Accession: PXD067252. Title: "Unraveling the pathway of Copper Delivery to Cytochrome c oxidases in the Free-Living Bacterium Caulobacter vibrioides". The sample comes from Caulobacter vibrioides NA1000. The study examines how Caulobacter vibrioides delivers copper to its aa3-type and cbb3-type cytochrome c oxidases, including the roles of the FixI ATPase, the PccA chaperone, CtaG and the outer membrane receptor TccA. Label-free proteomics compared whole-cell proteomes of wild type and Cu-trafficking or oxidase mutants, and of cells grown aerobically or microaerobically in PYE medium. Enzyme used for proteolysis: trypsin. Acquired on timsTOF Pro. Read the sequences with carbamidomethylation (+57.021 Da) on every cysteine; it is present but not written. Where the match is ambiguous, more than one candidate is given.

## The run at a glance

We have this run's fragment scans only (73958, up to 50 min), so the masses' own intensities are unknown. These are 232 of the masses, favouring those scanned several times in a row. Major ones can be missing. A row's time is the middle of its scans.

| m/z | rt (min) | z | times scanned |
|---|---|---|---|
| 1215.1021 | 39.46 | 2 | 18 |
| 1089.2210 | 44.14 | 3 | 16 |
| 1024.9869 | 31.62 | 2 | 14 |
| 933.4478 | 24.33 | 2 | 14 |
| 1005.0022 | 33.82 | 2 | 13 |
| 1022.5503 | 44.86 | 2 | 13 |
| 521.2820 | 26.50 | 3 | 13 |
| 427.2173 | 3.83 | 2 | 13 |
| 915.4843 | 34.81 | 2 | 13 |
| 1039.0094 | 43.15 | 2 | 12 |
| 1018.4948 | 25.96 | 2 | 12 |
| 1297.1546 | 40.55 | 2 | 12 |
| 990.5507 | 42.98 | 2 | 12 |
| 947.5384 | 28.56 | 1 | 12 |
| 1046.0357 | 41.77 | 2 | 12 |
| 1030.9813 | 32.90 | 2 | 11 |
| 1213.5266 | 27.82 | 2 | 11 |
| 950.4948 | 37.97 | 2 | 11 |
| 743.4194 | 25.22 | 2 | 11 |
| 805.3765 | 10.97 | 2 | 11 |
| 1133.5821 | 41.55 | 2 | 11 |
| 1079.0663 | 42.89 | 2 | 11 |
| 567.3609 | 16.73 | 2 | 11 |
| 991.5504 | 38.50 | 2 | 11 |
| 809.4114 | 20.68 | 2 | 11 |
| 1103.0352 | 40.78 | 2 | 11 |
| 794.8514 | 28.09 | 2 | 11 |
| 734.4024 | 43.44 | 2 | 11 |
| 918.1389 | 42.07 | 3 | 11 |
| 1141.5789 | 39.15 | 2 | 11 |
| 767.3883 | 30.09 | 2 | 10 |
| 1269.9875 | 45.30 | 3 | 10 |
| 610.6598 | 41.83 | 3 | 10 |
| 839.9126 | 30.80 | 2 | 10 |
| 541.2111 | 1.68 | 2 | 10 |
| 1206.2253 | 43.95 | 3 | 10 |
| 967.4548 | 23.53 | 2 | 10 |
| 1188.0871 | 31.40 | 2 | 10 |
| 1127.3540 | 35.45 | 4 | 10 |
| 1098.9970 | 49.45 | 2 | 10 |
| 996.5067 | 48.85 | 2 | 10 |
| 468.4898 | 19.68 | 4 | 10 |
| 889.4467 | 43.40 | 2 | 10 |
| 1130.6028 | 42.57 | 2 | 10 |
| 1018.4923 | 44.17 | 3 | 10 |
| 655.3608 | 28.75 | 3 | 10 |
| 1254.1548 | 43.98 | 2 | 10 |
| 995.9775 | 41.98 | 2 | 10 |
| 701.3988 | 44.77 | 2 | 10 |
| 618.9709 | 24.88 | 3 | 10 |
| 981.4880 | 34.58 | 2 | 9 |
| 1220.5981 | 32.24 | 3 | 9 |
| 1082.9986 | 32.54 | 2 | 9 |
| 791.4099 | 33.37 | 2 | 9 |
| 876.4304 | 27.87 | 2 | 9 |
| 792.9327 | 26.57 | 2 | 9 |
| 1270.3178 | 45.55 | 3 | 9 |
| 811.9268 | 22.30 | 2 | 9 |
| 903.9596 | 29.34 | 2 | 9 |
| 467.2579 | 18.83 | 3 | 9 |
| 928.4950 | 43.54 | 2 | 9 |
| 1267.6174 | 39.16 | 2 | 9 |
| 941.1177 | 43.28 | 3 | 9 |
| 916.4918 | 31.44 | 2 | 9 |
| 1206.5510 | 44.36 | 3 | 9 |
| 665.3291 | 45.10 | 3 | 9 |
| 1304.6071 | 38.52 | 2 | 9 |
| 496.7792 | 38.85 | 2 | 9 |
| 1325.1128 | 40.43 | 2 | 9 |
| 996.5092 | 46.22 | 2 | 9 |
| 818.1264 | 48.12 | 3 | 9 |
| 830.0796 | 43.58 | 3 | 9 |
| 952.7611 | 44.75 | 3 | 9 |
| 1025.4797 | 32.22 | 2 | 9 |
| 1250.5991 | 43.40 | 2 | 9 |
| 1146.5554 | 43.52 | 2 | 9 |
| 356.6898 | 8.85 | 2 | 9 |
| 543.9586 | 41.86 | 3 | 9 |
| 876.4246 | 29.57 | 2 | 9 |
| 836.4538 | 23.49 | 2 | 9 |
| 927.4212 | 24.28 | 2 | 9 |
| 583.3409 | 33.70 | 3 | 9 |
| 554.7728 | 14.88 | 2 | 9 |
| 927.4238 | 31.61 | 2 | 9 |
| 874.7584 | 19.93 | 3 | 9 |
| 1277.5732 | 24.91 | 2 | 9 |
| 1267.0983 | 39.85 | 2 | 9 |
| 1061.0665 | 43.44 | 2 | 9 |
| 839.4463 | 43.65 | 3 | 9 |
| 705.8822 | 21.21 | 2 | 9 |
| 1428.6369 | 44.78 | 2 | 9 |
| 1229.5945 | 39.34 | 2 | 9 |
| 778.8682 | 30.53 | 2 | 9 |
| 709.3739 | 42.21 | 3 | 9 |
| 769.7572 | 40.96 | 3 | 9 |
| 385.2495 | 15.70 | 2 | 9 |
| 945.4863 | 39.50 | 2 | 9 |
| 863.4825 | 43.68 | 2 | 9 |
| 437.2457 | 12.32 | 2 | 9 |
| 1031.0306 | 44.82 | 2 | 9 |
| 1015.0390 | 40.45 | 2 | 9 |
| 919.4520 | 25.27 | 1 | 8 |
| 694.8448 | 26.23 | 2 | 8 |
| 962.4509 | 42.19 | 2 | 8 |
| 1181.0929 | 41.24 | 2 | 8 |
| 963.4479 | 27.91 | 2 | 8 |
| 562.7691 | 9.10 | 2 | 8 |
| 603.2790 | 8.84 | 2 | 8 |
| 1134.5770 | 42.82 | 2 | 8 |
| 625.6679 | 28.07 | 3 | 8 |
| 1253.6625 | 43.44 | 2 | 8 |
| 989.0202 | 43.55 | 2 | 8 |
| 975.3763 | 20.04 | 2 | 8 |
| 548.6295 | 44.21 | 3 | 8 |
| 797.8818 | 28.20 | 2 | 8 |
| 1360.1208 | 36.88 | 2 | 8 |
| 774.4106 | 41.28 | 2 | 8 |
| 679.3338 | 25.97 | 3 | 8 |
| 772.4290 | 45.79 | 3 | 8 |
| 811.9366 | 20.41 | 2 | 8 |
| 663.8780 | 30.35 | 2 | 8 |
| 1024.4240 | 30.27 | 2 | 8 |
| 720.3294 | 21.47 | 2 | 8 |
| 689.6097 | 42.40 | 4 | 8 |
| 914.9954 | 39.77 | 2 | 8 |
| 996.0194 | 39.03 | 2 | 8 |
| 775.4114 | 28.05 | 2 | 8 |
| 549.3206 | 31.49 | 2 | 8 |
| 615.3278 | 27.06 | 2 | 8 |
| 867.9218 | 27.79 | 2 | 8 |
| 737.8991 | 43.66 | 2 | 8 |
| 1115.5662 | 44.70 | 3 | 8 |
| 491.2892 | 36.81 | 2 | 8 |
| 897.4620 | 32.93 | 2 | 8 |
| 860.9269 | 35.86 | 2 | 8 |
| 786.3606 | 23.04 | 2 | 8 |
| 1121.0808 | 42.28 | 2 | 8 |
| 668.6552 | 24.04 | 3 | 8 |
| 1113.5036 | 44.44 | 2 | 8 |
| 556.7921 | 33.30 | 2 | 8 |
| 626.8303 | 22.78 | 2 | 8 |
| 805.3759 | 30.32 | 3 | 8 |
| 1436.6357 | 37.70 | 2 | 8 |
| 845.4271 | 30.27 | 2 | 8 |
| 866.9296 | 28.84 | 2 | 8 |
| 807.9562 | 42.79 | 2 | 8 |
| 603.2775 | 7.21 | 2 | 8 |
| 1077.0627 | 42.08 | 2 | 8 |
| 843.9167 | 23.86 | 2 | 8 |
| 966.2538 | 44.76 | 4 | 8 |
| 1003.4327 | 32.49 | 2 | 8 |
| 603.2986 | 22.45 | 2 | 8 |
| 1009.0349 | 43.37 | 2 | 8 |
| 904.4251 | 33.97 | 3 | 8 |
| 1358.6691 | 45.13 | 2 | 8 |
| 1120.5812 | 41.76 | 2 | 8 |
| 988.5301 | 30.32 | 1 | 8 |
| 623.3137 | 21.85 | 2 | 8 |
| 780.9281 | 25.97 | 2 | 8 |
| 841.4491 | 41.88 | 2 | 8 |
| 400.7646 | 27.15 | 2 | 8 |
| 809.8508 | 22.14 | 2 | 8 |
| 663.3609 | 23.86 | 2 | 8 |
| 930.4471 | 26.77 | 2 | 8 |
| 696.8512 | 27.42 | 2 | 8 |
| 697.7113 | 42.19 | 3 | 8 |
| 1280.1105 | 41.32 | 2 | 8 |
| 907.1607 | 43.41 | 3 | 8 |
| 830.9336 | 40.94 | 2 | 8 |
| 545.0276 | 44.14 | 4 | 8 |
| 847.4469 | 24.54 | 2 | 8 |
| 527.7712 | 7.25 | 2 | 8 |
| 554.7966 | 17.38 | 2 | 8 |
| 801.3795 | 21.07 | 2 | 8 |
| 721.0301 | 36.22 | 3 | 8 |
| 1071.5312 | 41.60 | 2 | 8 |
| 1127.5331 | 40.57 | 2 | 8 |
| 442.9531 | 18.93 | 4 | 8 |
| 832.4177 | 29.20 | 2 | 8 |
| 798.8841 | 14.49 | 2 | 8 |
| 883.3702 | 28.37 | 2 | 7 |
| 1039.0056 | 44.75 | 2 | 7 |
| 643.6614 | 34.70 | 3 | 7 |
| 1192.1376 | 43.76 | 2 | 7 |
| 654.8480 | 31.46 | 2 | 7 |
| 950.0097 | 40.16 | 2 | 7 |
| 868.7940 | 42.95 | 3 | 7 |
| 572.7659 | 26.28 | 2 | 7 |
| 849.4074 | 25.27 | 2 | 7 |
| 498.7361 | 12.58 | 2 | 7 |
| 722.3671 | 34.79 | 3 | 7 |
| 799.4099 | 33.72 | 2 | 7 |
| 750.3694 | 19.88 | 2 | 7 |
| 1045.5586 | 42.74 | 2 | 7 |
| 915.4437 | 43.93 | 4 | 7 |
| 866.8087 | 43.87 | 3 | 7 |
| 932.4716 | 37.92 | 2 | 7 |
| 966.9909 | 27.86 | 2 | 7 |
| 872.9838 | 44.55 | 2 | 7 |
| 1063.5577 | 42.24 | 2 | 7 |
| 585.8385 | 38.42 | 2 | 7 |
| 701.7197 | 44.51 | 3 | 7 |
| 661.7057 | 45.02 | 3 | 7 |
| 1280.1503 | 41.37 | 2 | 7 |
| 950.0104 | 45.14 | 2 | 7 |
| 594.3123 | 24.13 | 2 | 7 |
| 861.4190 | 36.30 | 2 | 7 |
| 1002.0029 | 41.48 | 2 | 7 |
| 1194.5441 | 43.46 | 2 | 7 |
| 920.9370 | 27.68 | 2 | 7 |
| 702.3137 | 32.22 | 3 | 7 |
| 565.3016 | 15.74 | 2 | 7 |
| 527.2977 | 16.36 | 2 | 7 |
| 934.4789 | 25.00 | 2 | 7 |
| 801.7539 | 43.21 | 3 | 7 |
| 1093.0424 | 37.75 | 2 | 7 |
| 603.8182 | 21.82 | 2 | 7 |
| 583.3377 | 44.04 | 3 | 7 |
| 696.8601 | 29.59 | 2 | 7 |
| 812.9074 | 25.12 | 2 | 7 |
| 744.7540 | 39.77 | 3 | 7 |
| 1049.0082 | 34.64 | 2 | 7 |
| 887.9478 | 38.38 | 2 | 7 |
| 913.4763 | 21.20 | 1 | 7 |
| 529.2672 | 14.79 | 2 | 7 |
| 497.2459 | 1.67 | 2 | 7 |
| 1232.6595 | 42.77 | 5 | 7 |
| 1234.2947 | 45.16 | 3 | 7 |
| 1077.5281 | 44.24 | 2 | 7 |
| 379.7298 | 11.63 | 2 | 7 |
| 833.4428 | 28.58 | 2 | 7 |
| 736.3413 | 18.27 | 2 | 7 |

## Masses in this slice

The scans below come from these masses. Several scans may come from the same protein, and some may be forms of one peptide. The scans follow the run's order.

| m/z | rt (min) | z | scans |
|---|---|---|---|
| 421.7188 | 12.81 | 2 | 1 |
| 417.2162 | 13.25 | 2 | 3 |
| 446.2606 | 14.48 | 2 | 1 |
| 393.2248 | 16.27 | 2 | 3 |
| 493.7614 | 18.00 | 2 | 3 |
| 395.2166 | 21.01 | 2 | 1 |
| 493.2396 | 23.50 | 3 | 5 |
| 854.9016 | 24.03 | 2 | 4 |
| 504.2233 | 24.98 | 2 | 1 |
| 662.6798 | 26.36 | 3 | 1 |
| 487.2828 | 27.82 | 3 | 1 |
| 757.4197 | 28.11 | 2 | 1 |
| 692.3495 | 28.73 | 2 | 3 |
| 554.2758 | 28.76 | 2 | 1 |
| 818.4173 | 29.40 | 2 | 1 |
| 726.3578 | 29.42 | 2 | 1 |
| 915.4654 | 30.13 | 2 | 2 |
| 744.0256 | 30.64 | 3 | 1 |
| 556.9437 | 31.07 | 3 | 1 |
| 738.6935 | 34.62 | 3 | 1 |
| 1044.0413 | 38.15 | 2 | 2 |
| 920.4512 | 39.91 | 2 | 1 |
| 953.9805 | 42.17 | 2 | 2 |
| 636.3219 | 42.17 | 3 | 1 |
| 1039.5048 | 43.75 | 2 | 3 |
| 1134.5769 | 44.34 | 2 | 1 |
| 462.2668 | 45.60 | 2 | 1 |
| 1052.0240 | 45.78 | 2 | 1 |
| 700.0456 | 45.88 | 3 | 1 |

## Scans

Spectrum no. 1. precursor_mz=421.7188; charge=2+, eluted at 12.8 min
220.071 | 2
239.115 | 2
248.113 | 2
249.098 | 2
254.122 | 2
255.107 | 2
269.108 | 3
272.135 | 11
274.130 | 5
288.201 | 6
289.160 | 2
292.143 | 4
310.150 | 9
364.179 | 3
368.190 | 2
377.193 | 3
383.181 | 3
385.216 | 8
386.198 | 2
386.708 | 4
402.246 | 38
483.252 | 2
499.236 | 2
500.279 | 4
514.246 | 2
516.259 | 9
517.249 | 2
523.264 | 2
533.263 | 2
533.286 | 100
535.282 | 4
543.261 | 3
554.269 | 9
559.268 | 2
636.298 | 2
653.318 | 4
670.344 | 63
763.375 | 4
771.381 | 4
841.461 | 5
Suggested sequence: ATHMLNR
Assignment confidence: near certain
From: AcrR-family transcriptional regulator (CCNA_03453, A0A0H3CD48)
Identified fragments: y4 (533.286), y5 (670.344), y3 (402.246), y2-NH3 (272.135), b3 (310.150), y4-NH3 (516.259), b5 (554.269), y3-NH3 (385.216), b3-H2O (292.143), y5-NH3 (653.318), y6 (771.381), y6-H2O^2 (377.193), int HM (269.108), int TH (239.115), y6^2 (386.198), y2 (289.160)

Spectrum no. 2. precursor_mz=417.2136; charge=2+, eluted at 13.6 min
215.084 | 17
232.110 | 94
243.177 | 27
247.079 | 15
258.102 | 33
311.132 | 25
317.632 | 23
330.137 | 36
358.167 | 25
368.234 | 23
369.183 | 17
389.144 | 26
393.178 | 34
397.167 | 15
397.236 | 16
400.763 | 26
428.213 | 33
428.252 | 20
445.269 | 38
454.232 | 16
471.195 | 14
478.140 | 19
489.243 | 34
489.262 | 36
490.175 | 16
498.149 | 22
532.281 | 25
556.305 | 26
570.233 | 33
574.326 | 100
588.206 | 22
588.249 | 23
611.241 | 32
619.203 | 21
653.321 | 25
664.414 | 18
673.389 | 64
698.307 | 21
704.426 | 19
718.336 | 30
Suggested sequence: CVEQAVK
Assignment confidence: very likely
From: Aspartyl/glutamyl-tRNA(Asn/Gln) amidotransferase subunit B (gatB, Q9A5L1)
Identified fragments: y5 (574.326), a2 (232.110), y6 (673.389), y4 (445.269), b5-H2O (570.233), int VEQA (428.213), y5-H2O (556.305), b3 (389.144), b5 (588.249), y4-NH3 (428.252)

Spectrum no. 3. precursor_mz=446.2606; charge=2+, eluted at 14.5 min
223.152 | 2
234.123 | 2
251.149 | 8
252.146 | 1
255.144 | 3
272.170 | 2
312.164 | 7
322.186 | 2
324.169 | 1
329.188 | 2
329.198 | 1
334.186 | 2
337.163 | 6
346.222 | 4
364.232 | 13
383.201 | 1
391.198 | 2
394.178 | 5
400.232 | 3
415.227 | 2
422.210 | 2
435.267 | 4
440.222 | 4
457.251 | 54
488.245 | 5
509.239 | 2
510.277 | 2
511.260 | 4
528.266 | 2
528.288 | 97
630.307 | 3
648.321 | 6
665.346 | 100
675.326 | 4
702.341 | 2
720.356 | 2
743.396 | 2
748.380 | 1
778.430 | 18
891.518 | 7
Suggested sequence: ILHAGAGPR
Assignment confidence: near certain
From: AcrR-family transcriptional regulator (CCNA_03453, A0A0H3CD48)
Identified fragments: y7 (665.346), y6 (528.288), y5 (457.251), y8 (778.430), b3 (364.232), int LH (251.149), prec (891.518), y3-NH3 (312.164), y7-NH3 (648.321), int HAGA (337.163), b4 (435.267), b3-H2O (346.222), y5-NH3 (440.222), y6-NH3 (511.260), y2-NH3 (255.144), y4 (400.232), y2 (272.170), int LHA (322.186), y3 (329.198), y4-NH3 (383.201)

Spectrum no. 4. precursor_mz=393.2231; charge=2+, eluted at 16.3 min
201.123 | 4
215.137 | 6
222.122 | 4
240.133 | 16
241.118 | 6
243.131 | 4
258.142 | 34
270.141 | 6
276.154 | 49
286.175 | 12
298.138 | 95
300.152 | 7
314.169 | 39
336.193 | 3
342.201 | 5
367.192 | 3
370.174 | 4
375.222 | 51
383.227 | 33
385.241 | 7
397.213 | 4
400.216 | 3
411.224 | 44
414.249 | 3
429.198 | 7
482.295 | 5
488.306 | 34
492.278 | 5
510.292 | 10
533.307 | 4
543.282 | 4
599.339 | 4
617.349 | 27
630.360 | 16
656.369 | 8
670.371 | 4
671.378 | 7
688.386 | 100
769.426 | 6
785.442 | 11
Suggested sequence: PAEIVEK
Assignment confidence: near certain
From: Aspartyl/glutamyl-tRNA(Asn/Gln) amidotransferase subunit B (gatB, Q9A5L1)
Identified fragments: y6 (688.386), b3 (298.138), y3 (375.222), y2 (276.154), b4 (411.224), int AEI (314.169), y2-H2O (258.142), y4 (488.306), a4 (383.227), y5 (617.349), prec (785.442), b5 (510.292), a3 (270.141), int EI-CO (215.137), int EIV (342.201), b5-H2O (492.278), a5 (482.295), y5-H2O (599.339), int EI (243.131), y6-H2O (670.371)

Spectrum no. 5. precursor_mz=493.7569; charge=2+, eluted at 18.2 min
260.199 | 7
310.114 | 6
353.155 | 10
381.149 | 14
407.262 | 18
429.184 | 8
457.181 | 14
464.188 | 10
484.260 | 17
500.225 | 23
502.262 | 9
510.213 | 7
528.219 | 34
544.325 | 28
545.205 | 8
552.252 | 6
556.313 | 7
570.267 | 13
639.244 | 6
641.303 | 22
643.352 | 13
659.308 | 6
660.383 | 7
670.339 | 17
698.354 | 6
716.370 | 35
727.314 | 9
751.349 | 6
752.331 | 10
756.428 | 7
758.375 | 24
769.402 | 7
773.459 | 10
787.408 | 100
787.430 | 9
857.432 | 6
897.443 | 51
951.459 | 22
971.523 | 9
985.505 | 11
Suggested sequence: AQAGDHFLK
Assignment confidence: near certain
From: AcrR-family transcriptional regulator (CCNA_03453, A0A0H3CD48)
Identified fragments: y7 (787.408), y8-H2O (897.443), y6 (716.370), y4 (544.325), y3 (407.262), int GDHF (457.181), int AGDH (381.149), b7 (727.314), y7-H2O (769.402), y2 (260.199), y6-H2O (698.354), int GDH (310.114)

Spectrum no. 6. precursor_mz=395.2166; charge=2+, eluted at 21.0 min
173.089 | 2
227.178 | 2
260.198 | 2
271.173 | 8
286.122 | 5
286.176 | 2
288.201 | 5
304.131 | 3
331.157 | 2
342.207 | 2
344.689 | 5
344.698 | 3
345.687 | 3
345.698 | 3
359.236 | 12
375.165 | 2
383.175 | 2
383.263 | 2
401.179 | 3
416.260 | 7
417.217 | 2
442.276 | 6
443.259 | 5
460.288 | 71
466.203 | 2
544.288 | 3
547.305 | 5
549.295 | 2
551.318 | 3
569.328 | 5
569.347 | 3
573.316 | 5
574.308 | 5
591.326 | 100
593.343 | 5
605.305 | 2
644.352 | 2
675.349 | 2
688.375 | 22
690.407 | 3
Suggested sequence: TPMTAIR
Assignment confidence: near certain
From: histidine kinase (CCNA_01352, A0A0H3C728)
Identified fragments: y5 (591.326), y4 (460.288), y6 (688.375), y3 (359.236), y2-NH3 (271.173), y4-H2O (442.276), y4-NH3 (443.259), y5-NH3 (574.308), int MTA-H2O (286.122), y2 (288.201), y5-H2O (573.316), y6^2 (344.698), int MTA (304.131), int TAI (286.176), int MTAI (417.217), int TA (173.089)

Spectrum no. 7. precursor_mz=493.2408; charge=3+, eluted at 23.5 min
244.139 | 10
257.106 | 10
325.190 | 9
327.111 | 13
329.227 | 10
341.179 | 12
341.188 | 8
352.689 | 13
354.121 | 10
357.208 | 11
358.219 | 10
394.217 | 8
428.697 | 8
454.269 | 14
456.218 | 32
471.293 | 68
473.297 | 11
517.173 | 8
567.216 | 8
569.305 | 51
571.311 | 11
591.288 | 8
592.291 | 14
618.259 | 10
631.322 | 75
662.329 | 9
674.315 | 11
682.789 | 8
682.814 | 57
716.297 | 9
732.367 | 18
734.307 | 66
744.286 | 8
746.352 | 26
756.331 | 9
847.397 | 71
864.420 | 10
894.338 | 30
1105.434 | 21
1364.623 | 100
Suggested sequence: LSRPDYDCPNLK
Assignment confidence: near certain
From: Ribonuclease D (CCNA_03717, A0A0H3CFR3)
Identified fragments: y11 (1364.623), y5 (631.322), b7 (847.397), y4 (471.293), y11^2 (682.814), b5 (569.305), int SRPD (456.218), y6 (746.352), b6 (732.367), y3-NH3 (357.208), a3 (329.227), int SR (244.139), int PNL (325.190)

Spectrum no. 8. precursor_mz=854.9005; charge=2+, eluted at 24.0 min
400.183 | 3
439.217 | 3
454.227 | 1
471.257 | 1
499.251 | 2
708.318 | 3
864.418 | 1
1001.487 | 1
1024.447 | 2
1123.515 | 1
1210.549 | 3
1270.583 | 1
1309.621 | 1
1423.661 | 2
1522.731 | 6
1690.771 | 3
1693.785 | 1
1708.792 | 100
Suggested sequence: ADVNVSVCRPGDYEK
Assignment confidence: near certain
From: Aspartyl/glutamyl-tRNA(Asn/Gln) amidotransferase subunit B (gatB, Q9A5L1)
Identified fragments: prec (1708.792), y13 (1522.731), b4 (400.183), y10 (1210.549), y3 (439.217), y6 (708.318), b5 (499.251), y12 (1423.661), y8 (1024.447), a5 (471.257), y9 (1123.515), b9 (1001.487), y7 (864.418), y11 (1309.621), b12 (1270.583)

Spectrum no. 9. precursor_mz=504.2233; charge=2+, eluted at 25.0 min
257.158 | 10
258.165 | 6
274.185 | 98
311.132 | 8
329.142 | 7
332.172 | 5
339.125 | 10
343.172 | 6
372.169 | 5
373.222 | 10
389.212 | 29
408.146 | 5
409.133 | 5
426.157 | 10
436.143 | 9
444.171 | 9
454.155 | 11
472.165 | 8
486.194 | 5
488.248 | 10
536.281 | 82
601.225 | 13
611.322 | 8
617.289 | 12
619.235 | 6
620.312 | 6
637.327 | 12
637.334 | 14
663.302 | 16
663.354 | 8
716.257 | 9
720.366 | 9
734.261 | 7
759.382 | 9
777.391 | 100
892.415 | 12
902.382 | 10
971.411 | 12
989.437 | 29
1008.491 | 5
Suggested sequence: DDGT[Dehydrated]TFDVR
Assignment confidence: very likely
From: Aspartyl/glutamyl-tRNA(Asn/Gln) amidotransferase subunit B (gatB, Q9A5L1)
Identified fragments: y7 (777.391), y2 (274.185), y4 (536.281), y3 (389.212), y5 (637.334), b6-H2O (601.225), y8 (892.415), b5-H2O (454.155), y2-NH3 (257.158), y7-H2O (759.382), y6 (720.366), b7-H2O (716.257), a5 (444.171), b5 (472.165), b7 (734.261), b6 (619.235)

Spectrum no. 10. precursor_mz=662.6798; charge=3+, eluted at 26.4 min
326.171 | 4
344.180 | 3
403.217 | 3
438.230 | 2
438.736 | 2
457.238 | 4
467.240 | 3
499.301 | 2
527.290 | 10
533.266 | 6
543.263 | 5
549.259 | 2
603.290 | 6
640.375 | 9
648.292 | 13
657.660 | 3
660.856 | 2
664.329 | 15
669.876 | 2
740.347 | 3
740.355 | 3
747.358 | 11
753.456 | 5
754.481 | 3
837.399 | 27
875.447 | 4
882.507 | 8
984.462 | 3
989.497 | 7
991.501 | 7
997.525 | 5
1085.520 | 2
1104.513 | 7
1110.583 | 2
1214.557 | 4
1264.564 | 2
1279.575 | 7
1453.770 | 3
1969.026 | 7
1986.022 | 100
Suggested sequence: RQIEILEDGGKVDQETR
Assignment confidence: near certain
From: Aspartyl/glutamyl-tRNA(Asn/Gln) amidotransferase subunit B (gatB, Q9A5L1)
Identified fragments: prec (1986.022), y5 (648.292), y6 (747.358), b4 (527.290), b5 (640.375), b7 (882.507), y9 (989.497), y10 (1104.513), y4 (533.266), b8 (997.525), b6 (753.456), y7 (875.447), b13 (1453.770), b12^2 (669.876), y7^2 (438.230), b12-H2O^2 (660.856)

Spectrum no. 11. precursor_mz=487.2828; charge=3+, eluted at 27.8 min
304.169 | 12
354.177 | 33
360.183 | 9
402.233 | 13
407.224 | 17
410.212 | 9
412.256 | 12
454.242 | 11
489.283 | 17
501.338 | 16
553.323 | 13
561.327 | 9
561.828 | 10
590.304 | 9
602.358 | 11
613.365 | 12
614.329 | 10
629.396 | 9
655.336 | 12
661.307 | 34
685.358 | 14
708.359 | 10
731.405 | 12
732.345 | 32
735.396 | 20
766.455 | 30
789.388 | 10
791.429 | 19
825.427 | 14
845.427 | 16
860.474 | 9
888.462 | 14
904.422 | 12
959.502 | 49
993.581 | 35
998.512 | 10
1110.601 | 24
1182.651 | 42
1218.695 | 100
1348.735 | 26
Suggested sequence: QLPQGAVHQGLALK
Assignment confidence: very likely
From: 23S rRNA Gm2251 methyltransferase (CCNA_01297, A0A0H3C674)
Identified fragments: y12 (1218.695), b9 (959.502), y10 (993.581), int PQGA (354.177), y7 (766.455), b8-H2O^2 (407.224), y5 (501.338), b10-H2O (998.512), y11^2 13C (561.828), int PQGAVH (590.304), y11^2 (561.327), y6 (629.396)

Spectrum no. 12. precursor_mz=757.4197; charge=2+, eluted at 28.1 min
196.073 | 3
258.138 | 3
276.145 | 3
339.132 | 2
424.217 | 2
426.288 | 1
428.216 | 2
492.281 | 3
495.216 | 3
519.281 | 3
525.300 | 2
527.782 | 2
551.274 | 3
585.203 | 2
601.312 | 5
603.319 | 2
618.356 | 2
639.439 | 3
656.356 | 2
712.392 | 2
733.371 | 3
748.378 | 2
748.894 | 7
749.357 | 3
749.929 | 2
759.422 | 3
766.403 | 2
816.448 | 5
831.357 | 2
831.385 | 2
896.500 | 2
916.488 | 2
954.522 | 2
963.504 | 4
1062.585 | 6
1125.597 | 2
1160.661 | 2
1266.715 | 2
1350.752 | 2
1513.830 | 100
Suggested sequence: RGLVQINDTGAIEK
Assignment confidence: very likely
From: Aspartyl/glutamyl-tRNA(Asn/Gln) amidotransferase subunit B (gatB, Q9A5L1)
Identified fragments: prec-NH3^2 (748.894), y6-NH3 (601.312), b10-NH3^2 (519.281), y7 (733.371), b8 (896.500), b10^2 (527.782), b11 (1125.597), y8^2 (424.217), y6 (618.356), b4 (426.288)

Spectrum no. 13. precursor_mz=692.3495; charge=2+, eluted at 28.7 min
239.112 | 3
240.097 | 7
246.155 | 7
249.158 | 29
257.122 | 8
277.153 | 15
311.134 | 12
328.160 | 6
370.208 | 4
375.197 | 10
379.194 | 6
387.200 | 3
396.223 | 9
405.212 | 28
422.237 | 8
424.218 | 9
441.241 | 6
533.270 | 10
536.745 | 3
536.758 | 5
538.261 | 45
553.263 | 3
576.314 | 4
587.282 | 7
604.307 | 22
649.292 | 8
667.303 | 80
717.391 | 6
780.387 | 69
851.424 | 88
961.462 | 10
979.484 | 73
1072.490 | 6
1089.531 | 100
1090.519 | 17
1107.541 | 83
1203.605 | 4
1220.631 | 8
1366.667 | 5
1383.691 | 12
Suggested sequence: YIQQAIEYEAR
Assignment confidence: near certain
From: Aspartyl/glutamyl-tRNA(Asn/Gln) amidotransferase subunit B (gatB, Q9A5L1)
Identified fragments: y9-H2O (1089.531), y7 (851.424), y9 (1107.541), y5 (667.303), y8 (979.484), y6 (780.387), y4 (538.261), a2 (249.158), b3 (405.212), b5 (604.307), y9-NH3 (1090.519), b2 (277.153), prec (1383.691), y8-H2O (961.462), b4 (533.270), y3 (375.197), y5-H2O (649.292), y10 (1220.631), int QQ (257.122), y2 (246.155), b5-NH3 (587.282), int IQQA (441.241), b6 (717.391), int QQA (328.160), int IQQ (370.208), a5 (576.314), y10-NH3 (1203.605), b3-H2O (387.200)

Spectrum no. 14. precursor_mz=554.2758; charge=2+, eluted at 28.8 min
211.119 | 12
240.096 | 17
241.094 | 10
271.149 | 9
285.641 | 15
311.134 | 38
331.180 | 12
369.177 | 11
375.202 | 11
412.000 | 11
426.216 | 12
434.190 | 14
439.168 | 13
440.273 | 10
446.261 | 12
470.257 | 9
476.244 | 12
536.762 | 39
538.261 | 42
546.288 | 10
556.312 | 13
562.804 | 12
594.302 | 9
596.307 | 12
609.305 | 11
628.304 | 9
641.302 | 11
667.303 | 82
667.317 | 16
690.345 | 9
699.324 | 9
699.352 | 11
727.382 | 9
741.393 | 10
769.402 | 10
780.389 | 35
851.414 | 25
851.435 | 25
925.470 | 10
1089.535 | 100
Relative to scan 13, the neutral mass is about 276.15 Da lighter. Recurring here: that scan's y3, y4, y5, y6 and y7.
Suggested sequence: QQAIEYEAR
Assignment confidence: near certain
From: Aspartyl/glutamyl-tRNA(Asn/Gln) amidotransferase subunit B (gatB, Q9A5L1)
Identified fragments: y5 (667.303), y4 (538.261), b3-NH3 (311.134), y6 (780.389), y7 (851.435), b2-NH3 (240.096), y7^2 (426.216), y3 (375.202)

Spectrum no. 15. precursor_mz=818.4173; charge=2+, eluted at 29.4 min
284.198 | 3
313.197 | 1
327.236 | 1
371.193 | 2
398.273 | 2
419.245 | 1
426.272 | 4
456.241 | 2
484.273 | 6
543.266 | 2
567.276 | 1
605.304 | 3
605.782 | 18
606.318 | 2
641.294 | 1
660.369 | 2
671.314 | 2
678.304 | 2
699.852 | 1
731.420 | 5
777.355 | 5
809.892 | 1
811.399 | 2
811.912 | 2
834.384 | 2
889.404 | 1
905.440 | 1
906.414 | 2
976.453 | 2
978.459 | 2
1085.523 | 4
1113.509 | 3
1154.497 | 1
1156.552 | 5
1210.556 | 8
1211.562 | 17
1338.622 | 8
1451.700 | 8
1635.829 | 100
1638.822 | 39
Suggested sequence: ALIGAPHAQGDGEMLR
Assignment confidence: near certain
From: histidine kinase (CCNA_01352, A0A0H3C728)
Identified fragments: prec (1635.829), y11^2 (605.782), y13 (1338.622), y11 (1210.556), y14 (1451.700), y7 (777.355), b8 (731.420), b5 (426.272), y10 (1113.509), y5 (605.304), int LIG (284.198), y9 (976.453), a5 (398.273), prec-NH3^2 (809.892), y3 (419.245), y12^2 (641.294)

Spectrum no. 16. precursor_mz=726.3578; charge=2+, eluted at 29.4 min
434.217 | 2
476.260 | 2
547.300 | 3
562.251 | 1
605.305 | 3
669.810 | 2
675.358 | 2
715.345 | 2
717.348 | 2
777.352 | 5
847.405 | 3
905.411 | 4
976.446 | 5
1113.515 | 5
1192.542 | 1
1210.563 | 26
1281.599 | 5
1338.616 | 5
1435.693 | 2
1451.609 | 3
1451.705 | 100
Relative to scan 15, the neutral mass is about 184.12 Da lighter. Shared peaks include that scan's y5, y7, y9, y10, y11 and y13. Shifted by that mass: that scan's b8 to 547.300 (b6 here).
Suggested sequence: IGAPHAQGDGEMLR
Assignment confidence: near certain
From: histidine kinase (CCNA_01352, A0A0H3C728)
Identified fragments: prec (1451.705), y11 (1210.563), y13 (1338.616), y10 (1113.515), y7 (777.352), y9 (976.446), y12 (1281.599), y8 (905.411), y5 (605.305), b6 (547.300), b9 (847.405), prec-H2O^2 (717.348), b5 (476.260), y13^2 (669.810), b7 (675.358), b8-NH3 (715.345), int PHAQ (434.217), y11-H2O (1192.542)

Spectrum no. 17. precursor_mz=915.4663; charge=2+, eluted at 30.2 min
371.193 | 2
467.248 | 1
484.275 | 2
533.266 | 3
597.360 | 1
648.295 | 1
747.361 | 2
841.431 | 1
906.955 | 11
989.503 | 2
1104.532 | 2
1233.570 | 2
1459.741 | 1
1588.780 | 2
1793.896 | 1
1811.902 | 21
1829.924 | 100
Compared with scan 10, the neutral mass is about 156.10 Da lighter. The peaks in common include that scan's y4, y5, y6, y9 and y10. Moved by the same mass: scan 10's b4 to 371.193 (b3 here), b5 to 484.275 (b4 here), b6 to 597.360 (b5 here), b8 to 841.431 (b7 here).
Suggested sequence: QIEILEDGGKVDQETR
Assignment confidence: near certain
From: Aspartyl/glutamyl-tRNA(Asn/Gln) amidotransferase subunit B (gatB, Q9A5L1)
Identified fragments: prec (1829.924), prec-NH3^2 (906.955), y4 (533.266), y11 (1233.570), y9 (989.503), b3 (371.193), y10 (1104.532), b4 (484.275), y14 (1588.780), y6 (747.361), y13 (1459.741), b7 (841.431), b5 (597.360), y5 (648.295), b4-NH3 (467.248)

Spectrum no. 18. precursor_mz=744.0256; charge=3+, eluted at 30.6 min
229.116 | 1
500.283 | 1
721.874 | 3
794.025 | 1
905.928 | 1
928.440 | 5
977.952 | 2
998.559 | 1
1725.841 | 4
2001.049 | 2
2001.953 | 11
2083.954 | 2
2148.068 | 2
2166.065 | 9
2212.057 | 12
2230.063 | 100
Suggested sequence: EVFEHM[Oxidation]WAGEGRPAEIVEK
Assignment confidence: very likely
From: Aspartyl/glutamyl-tRNA(Asn/Gln) amidotransferase subunit B (gatB, Q9A5L1)
Identified fragments: prec (2230.063), y17 (2001.953), b16^2 (928.440), y15 (1725.841), b18 (2083.954), b17^2 (977.952), y9 (998.559), b2 (229.116)

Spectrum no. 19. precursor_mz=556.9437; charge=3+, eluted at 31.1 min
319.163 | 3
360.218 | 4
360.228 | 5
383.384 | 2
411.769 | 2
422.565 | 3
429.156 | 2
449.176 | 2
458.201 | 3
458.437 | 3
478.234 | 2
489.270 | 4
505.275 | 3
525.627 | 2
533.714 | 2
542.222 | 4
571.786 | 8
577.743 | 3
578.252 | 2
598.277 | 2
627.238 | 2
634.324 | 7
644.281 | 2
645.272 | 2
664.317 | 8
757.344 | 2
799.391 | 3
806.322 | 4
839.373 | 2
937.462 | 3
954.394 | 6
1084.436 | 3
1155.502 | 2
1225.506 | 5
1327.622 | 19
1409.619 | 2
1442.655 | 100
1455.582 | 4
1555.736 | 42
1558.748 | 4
Suggested sequence: IIDADRADYFEAAAK
Assignment confidence: likely
From: Aspartyl/glutamyl-tRNA(Asn/Gln) amidotransferase subunit B (gatB, Q9A5L1), if the peptide is right
Identified fragments: y13 (1442.655), y14 (1555.736), y12 (1327.622), y12^2 (664.317), y4 (360.228), y5 (489.270), int DADR (458.201), y7 (799.391)

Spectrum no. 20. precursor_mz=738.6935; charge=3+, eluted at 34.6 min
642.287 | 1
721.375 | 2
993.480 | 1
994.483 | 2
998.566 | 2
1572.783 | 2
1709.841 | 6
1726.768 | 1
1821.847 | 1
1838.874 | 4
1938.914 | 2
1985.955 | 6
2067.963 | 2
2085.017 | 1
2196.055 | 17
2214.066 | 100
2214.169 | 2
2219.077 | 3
Relative to scan 18, this peptide measures about 16.00 Da lighter. The peaks in common include scan 18's y9. Shifted by that mass: scan 18's b18 to 2067.963, y15 to 1709.841, y17 to 1985.955.
Suggested sequence: EVFEHMWAGEGRPAEIVEK
Assignment confidence: near certain
From: Aspartyl/glutamyl-tRNA(Asn/Gln) amidotransferase subunit B (gatB, Q9A5L1)
Identified fragments: prec (2214.066), y17 (1985.955), y15 (1709.841), y16 (1838.874), b18 (2067.963), b17 (1938.914), y14 (1572.783), y9 (998.566), y13^2 (721.375), b5 (642.287), b15 (1726.768), b16-H2O (1821.847), y18 (2085.017), y17^2 (993.480)

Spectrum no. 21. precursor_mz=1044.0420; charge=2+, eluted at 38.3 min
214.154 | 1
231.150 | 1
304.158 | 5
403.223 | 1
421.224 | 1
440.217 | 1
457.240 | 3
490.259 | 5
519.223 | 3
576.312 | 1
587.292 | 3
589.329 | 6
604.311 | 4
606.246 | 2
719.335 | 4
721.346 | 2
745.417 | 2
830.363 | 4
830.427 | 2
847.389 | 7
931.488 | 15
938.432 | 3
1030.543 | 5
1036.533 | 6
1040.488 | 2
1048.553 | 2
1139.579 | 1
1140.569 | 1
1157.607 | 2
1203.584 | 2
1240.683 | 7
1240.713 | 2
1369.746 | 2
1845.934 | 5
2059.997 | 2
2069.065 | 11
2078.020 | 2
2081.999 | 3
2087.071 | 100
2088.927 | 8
Suggested sequence: QISQFDQPIVGEGVVSVER
Assignment confidence: near certain
From: Aspartyl/glutamyl-tRNA(Asn/Gln) amidotransferase subunit B (gatB, Q9A5L1)
Identified fragments: prec (2087.071), y9 (931.488), b7 (847.389), y12 (1240.683), y5 (589.329), y17 (1845.934), y4 (490.259), y2 (304.158), y10 (1030.543), b6 (719.335), b5 (604.311), b7-NH3 (830.363), b4 (457.240), y7 (745.417), b9-NH3 (1040.488), b4-NH3 (440.217), a2 (214.154), y3 (403.223), a5 (576.312), b10-NH3 (1139.579)

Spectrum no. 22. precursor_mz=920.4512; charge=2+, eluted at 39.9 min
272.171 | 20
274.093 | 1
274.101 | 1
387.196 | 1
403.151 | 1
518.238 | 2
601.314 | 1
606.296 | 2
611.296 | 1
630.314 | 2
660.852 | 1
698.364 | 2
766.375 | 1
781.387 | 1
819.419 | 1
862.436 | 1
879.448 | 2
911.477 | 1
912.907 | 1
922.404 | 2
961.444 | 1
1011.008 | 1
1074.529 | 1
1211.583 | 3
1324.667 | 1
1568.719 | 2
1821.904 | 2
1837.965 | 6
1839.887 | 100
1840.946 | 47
Suggested sequence: SDAELLHLNLTDMDPR
Assignment confidence: near certain
From: histidine kinase (CCNA_01352, A0A0H3C728)
Identified fragments: prec (1839.887), y2 (272.171), y10 (1211.583), b14 (1568.719), y10^2 (606.296), b8 (879.448), y4 (518.238), b4 (403.151), y9 (1074.529), b6-H2O (611.296), y11 (1324.667), y8 (961.444), y14^2 (819.419), y3 (387.196), b7 (766.375), b3 (274.101)

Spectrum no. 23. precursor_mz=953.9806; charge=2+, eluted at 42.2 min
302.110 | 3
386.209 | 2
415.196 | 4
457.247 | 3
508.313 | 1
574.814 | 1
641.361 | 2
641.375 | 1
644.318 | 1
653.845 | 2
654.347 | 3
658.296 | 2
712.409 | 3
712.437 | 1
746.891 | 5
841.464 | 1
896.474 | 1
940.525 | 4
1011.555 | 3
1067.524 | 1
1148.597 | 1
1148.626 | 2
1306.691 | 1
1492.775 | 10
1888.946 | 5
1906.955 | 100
Suggested sequence: DWIWGTHAVEAALANPR
Assignment confidence: near certain
From: 23S rRNA Gm2251 methyltransferase (CCNA_01297, A0A0H3C674)
Identified fragments: prec (1906.955), y14 (1492.775), y14^2 (746.891), y9 (940.525), b3 (415.196), y10 (1011.555), y7 (712.409), b2 (302.110), y4 (457.247), y13^2 13C (654.347), y13^2 (653.845), y3 (386.209), b5 (658.296), y11 (1148.626), y11^2 (574.814), y13 (1306.691), y8 (841.464), y16^2 (896.474), y6 (641.375)

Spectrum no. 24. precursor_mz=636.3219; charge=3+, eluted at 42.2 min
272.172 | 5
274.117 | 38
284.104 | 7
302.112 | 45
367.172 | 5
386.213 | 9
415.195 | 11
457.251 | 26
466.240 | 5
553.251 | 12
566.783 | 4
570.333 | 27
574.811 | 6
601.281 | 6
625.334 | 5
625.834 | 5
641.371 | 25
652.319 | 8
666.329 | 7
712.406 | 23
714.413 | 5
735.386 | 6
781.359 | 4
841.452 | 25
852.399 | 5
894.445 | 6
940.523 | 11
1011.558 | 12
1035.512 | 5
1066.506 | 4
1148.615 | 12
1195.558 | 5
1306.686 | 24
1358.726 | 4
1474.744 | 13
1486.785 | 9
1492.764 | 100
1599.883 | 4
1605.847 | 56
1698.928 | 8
Same neutral mass as scan 23, at another charge and at about the same time. The peaks in common include scan 23's y7, y8, y9, y10, y11, y11^2, y13 and y14.
Suggested sequence: DWIWGTHAVEAALANPR
Assignment confidence: near certain
From: 23S rRNA Gm2251 methyltransferase (CCNA_01297, A0A0H3C674)
Identified fragments: y14 (1492.764), y15 (1605.847), b2 (302.112), a2 (274.117), y5 (570.333), y4 (457.251), y8 (841.452), y6 (641.371), y13 (1306.686), y7 (712.406), y14-H2O (1474.744), y11 (1148.615), y10 (1011.558), y9 (940.523), b3 (415.195), y3 (386.213), b2-H2O (284.104), b4 (601.281), y11^2 (574.811), b10 (1195.558), y2 (272.172), y12^2 13C (625.834), y12^2 (625.334), int GTHA (367.172), b9 (1066.506)

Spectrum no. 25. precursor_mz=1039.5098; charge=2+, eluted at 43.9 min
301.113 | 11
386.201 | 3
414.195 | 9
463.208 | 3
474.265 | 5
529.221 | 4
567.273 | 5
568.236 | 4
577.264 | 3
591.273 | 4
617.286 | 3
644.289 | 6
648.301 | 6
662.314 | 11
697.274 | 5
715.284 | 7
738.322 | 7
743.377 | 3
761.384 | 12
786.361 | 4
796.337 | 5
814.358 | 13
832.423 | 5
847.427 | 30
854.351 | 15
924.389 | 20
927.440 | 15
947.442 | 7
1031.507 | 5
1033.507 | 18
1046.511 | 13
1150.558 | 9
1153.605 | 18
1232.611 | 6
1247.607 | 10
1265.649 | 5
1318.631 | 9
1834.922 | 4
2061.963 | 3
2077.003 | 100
Suggested sequence: unknown
Several fragments fit a peptide of similar m/z: LAYDQAVADVWPEFAQAGK [z=2] - y5 (474.265), b5 (591.273), b6 (662.314), b7 (761.384), b8 (832.423), y8 (847.427), b9 (947.442), y9 (1033.507), b10 (1046.511), y11 (1247.607)

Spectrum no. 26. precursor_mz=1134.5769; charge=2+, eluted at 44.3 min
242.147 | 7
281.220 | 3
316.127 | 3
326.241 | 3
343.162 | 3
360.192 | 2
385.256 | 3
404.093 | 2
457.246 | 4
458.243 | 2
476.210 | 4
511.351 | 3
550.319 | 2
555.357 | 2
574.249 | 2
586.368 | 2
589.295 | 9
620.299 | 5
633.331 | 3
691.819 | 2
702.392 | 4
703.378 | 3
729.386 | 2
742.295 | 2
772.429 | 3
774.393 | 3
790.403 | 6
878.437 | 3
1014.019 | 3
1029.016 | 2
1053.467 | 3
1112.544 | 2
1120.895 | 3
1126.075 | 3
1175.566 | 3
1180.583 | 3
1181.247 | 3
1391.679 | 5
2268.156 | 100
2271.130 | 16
Suggested sequence: LQSQYGLSAYDAGVLIIDADR
Assignment confidence: very likely
From: Aspartyl/glutamyl-tRNA(Asn/Gln) amidotransferase subunit B (gatB, Q9A5L1)
Identified fragments: prec (2268.156), y5 (589.295), b2 (242.147), b7 (790.403), b5 (620.299), y6 (702.392), b4 (457.246), y4 (476.210), y19^2 (1014.019), prec-NH3^2 (1126.075)

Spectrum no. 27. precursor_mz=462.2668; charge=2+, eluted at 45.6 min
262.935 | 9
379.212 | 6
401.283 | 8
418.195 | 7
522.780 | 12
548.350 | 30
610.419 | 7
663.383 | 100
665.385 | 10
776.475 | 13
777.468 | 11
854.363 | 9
Suggested sequence: FLDFLLR
Assignment confidence: very likely
From: Nucleotidyltransferase-like domain-containing protein (CCNA_00992, A0A0H3C579)
Identified fragments: y5 (663.383), y4 (548.350), y6 (776.475), y3 (401.283)

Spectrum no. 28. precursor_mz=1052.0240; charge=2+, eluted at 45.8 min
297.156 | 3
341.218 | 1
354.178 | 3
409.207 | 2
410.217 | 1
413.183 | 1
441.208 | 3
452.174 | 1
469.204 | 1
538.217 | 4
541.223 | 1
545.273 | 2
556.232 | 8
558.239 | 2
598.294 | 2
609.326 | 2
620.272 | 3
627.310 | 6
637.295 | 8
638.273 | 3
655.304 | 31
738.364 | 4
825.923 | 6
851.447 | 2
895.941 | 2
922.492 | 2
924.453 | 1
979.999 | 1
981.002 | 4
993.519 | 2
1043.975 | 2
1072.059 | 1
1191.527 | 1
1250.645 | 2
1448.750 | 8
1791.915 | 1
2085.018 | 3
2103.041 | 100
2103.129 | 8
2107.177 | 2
Suggested sequence: SGPAQDVPTAWAAIETVFDK
Assignment confidence: near certain
From: histidine kinase (CCNA_01352, A0A0H3C728)
Identified fragments: prec (2103.041), b7 (655.304), b7-H2O (637.295), b6 (556.232), y13 (1448.750), a7 (627.310), b6-H2O (538.217), y6 (738.364), b7-NH3 (638.273), b5 (441.208), int PAQ (297.156), int GPAQ (354.178), y5 (609.326), int PTAWAA (598.294), y8 (922.492), y7 (851.447), y16^2 (895.941), y9 (993.519), y11 (1250.645), y3 (409.207), y18^2 (979.999), b10 (924.453)

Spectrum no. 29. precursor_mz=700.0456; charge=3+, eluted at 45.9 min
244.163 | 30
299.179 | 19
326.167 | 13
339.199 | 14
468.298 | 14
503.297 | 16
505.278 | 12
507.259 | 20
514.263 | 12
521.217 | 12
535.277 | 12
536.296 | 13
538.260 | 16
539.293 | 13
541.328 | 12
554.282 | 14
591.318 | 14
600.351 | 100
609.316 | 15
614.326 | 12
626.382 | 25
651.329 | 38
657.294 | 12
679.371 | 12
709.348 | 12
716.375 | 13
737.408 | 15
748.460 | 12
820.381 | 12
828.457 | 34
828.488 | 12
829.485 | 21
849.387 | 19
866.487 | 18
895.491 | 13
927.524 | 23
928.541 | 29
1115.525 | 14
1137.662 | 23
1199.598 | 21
Suggested sequence: YFPDPDLLPLVLDPAWVK
Assignment confidence: very likely
From: Aspartyl/glutamyl-tRNA(Asn/Gln) amidotransferase subunit B (gatB, Q9A5L1)
Identified fragments: y5 (600.351), int PDPDLL (651.329), y7 (828.457), y8 (927.524), y10 (1137.662), y4 (503.297), int PDL (326.167)

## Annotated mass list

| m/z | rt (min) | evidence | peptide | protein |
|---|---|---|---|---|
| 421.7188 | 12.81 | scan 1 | ATHMLNR | AcrR-family transcriptional regulator (A0A0H3CD48) |
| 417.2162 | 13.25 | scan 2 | CVEQAVK | gatB |
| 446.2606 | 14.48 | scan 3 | ILHAGAGPR | AcrR-family transcriptional regulator (A0A0H3CD48) |
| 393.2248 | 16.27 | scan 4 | PAEIVEK | gatB |
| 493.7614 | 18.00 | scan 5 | AQAGDHFLK | AcrR-family transcriptional regulator (A0A0H3CD48) |
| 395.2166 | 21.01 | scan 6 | TPMTAIR | histidine kinase (A0A0H3C728) |
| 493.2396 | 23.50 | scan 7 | LSRPDYDCPNLK | Ribonuclease D (A0A0H3CFR3) |
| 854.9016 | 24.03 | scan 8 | ADVNVSVCRPGDYEK | gatB |
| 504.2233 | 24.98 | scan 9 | DDGT[Dehydrated]TFDVR | gatB |
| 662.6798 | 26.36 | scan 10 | RQIEILEDGGKVDQETR | gatB |
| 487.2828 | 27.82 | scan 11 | QLPQGAVHQGLALK | 23S rRNA Gm2251 methyltransferase (A0A0H3C674) |
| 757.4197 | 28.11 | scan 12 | RGLVQINDTGAIEK | gatB |
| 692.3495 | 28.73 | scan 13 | YIQQAIEYEAR | gatB |
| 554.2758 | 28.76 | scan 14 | QQAIEYEAR | gatB |
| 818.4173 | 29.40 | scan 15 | ALIGAPHAQGDGEMLR | histidine kinase (A0A0H3C728) |
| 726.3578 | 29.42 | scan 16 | IGAPHAQGDGEMLR | histidine kinase (A0A0H3C728) |
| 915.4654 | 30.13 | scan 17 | QIEILEDGGKVDQETR | gatB |
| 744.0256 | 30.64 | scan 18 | EVFEHM[Oxidation]WAGEGRPAEIVEK | gatB |
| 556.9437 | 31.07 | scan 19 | IIDADRADYFEAAAK (uncertain) | gatB, if the peptide is right |
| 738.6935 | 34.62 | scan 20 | EVFEHMWAGEGRPAEIVEK | gatB |
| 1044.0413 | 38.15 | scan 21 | QISQFDQPIVGEGVVSVER | gatB |
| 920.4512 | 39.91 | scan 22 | SDAELLHLNLTDMDPR | histidine kinase (A0A0H3C728) |
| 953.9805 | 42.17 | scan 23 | DWIWGTHAVEAALANPR | 23S rRNA Gm2251 methyltransferase (A0A0H3C674) |
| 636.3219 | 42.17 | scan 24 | DWIWGTHAVEAALANPR | 23S rRNA Gm2251 methyltransferase (A0A0H3C674) |
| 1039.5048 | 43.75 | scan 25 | unassigned | - |
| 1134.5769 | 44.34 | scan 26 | LQSQYGLSAYDAGVLIIDADR | gatB |
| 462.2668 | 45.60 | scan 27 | FLDFLLR | Nucleotidyltransferase-like domain-containing protein (A0A0H3C579) |
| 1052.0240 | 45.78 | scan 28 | SGPAQDVPTAWAAIETVFDK | histidine kinase (A0A0H3C728) |
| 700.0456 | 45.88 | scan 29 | YFPDPDLLPLVLDPAWVK | gatB |

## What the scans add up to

- Scans 1, 3 and 5: 3 peptides of AcrR-family transcriptional regulator (CCNA_03453, A0A0H3CD48). These scans cover residues 138-155 and 193-199 of its 209 residues.
- Scans 2, 4, 8, 9, 10, 12, 13, 14, 17, 18, 20, 21, 26 and 29: 13 peptides of Aspartyl/glutamyl-tRNA(Asn/Gln) amidotransferase subunit B (gatB, Q9A5L1). These scans cover residues 67-73, 103-130, 206-220, 244-271, 294-311, 328-348 and 412-444 of its 498 residues. Scan 19 may belong here too.
- Scans 6, 15, 16, 22 and 28: 5 peptides of histidine kinase (CCNA_01352, A0A0H3C728). These scans cover residues 72-87, 145-164, 322-328 and 371-386 of its 543 residues.
- Scans 11, 23 and 24: 2 peptides of 23S rRNA Gm2251 methyltransferase (CCNA_01297, A0A0H3C674). These scans cover residues 39-55 and 93-106 of its 278 residues.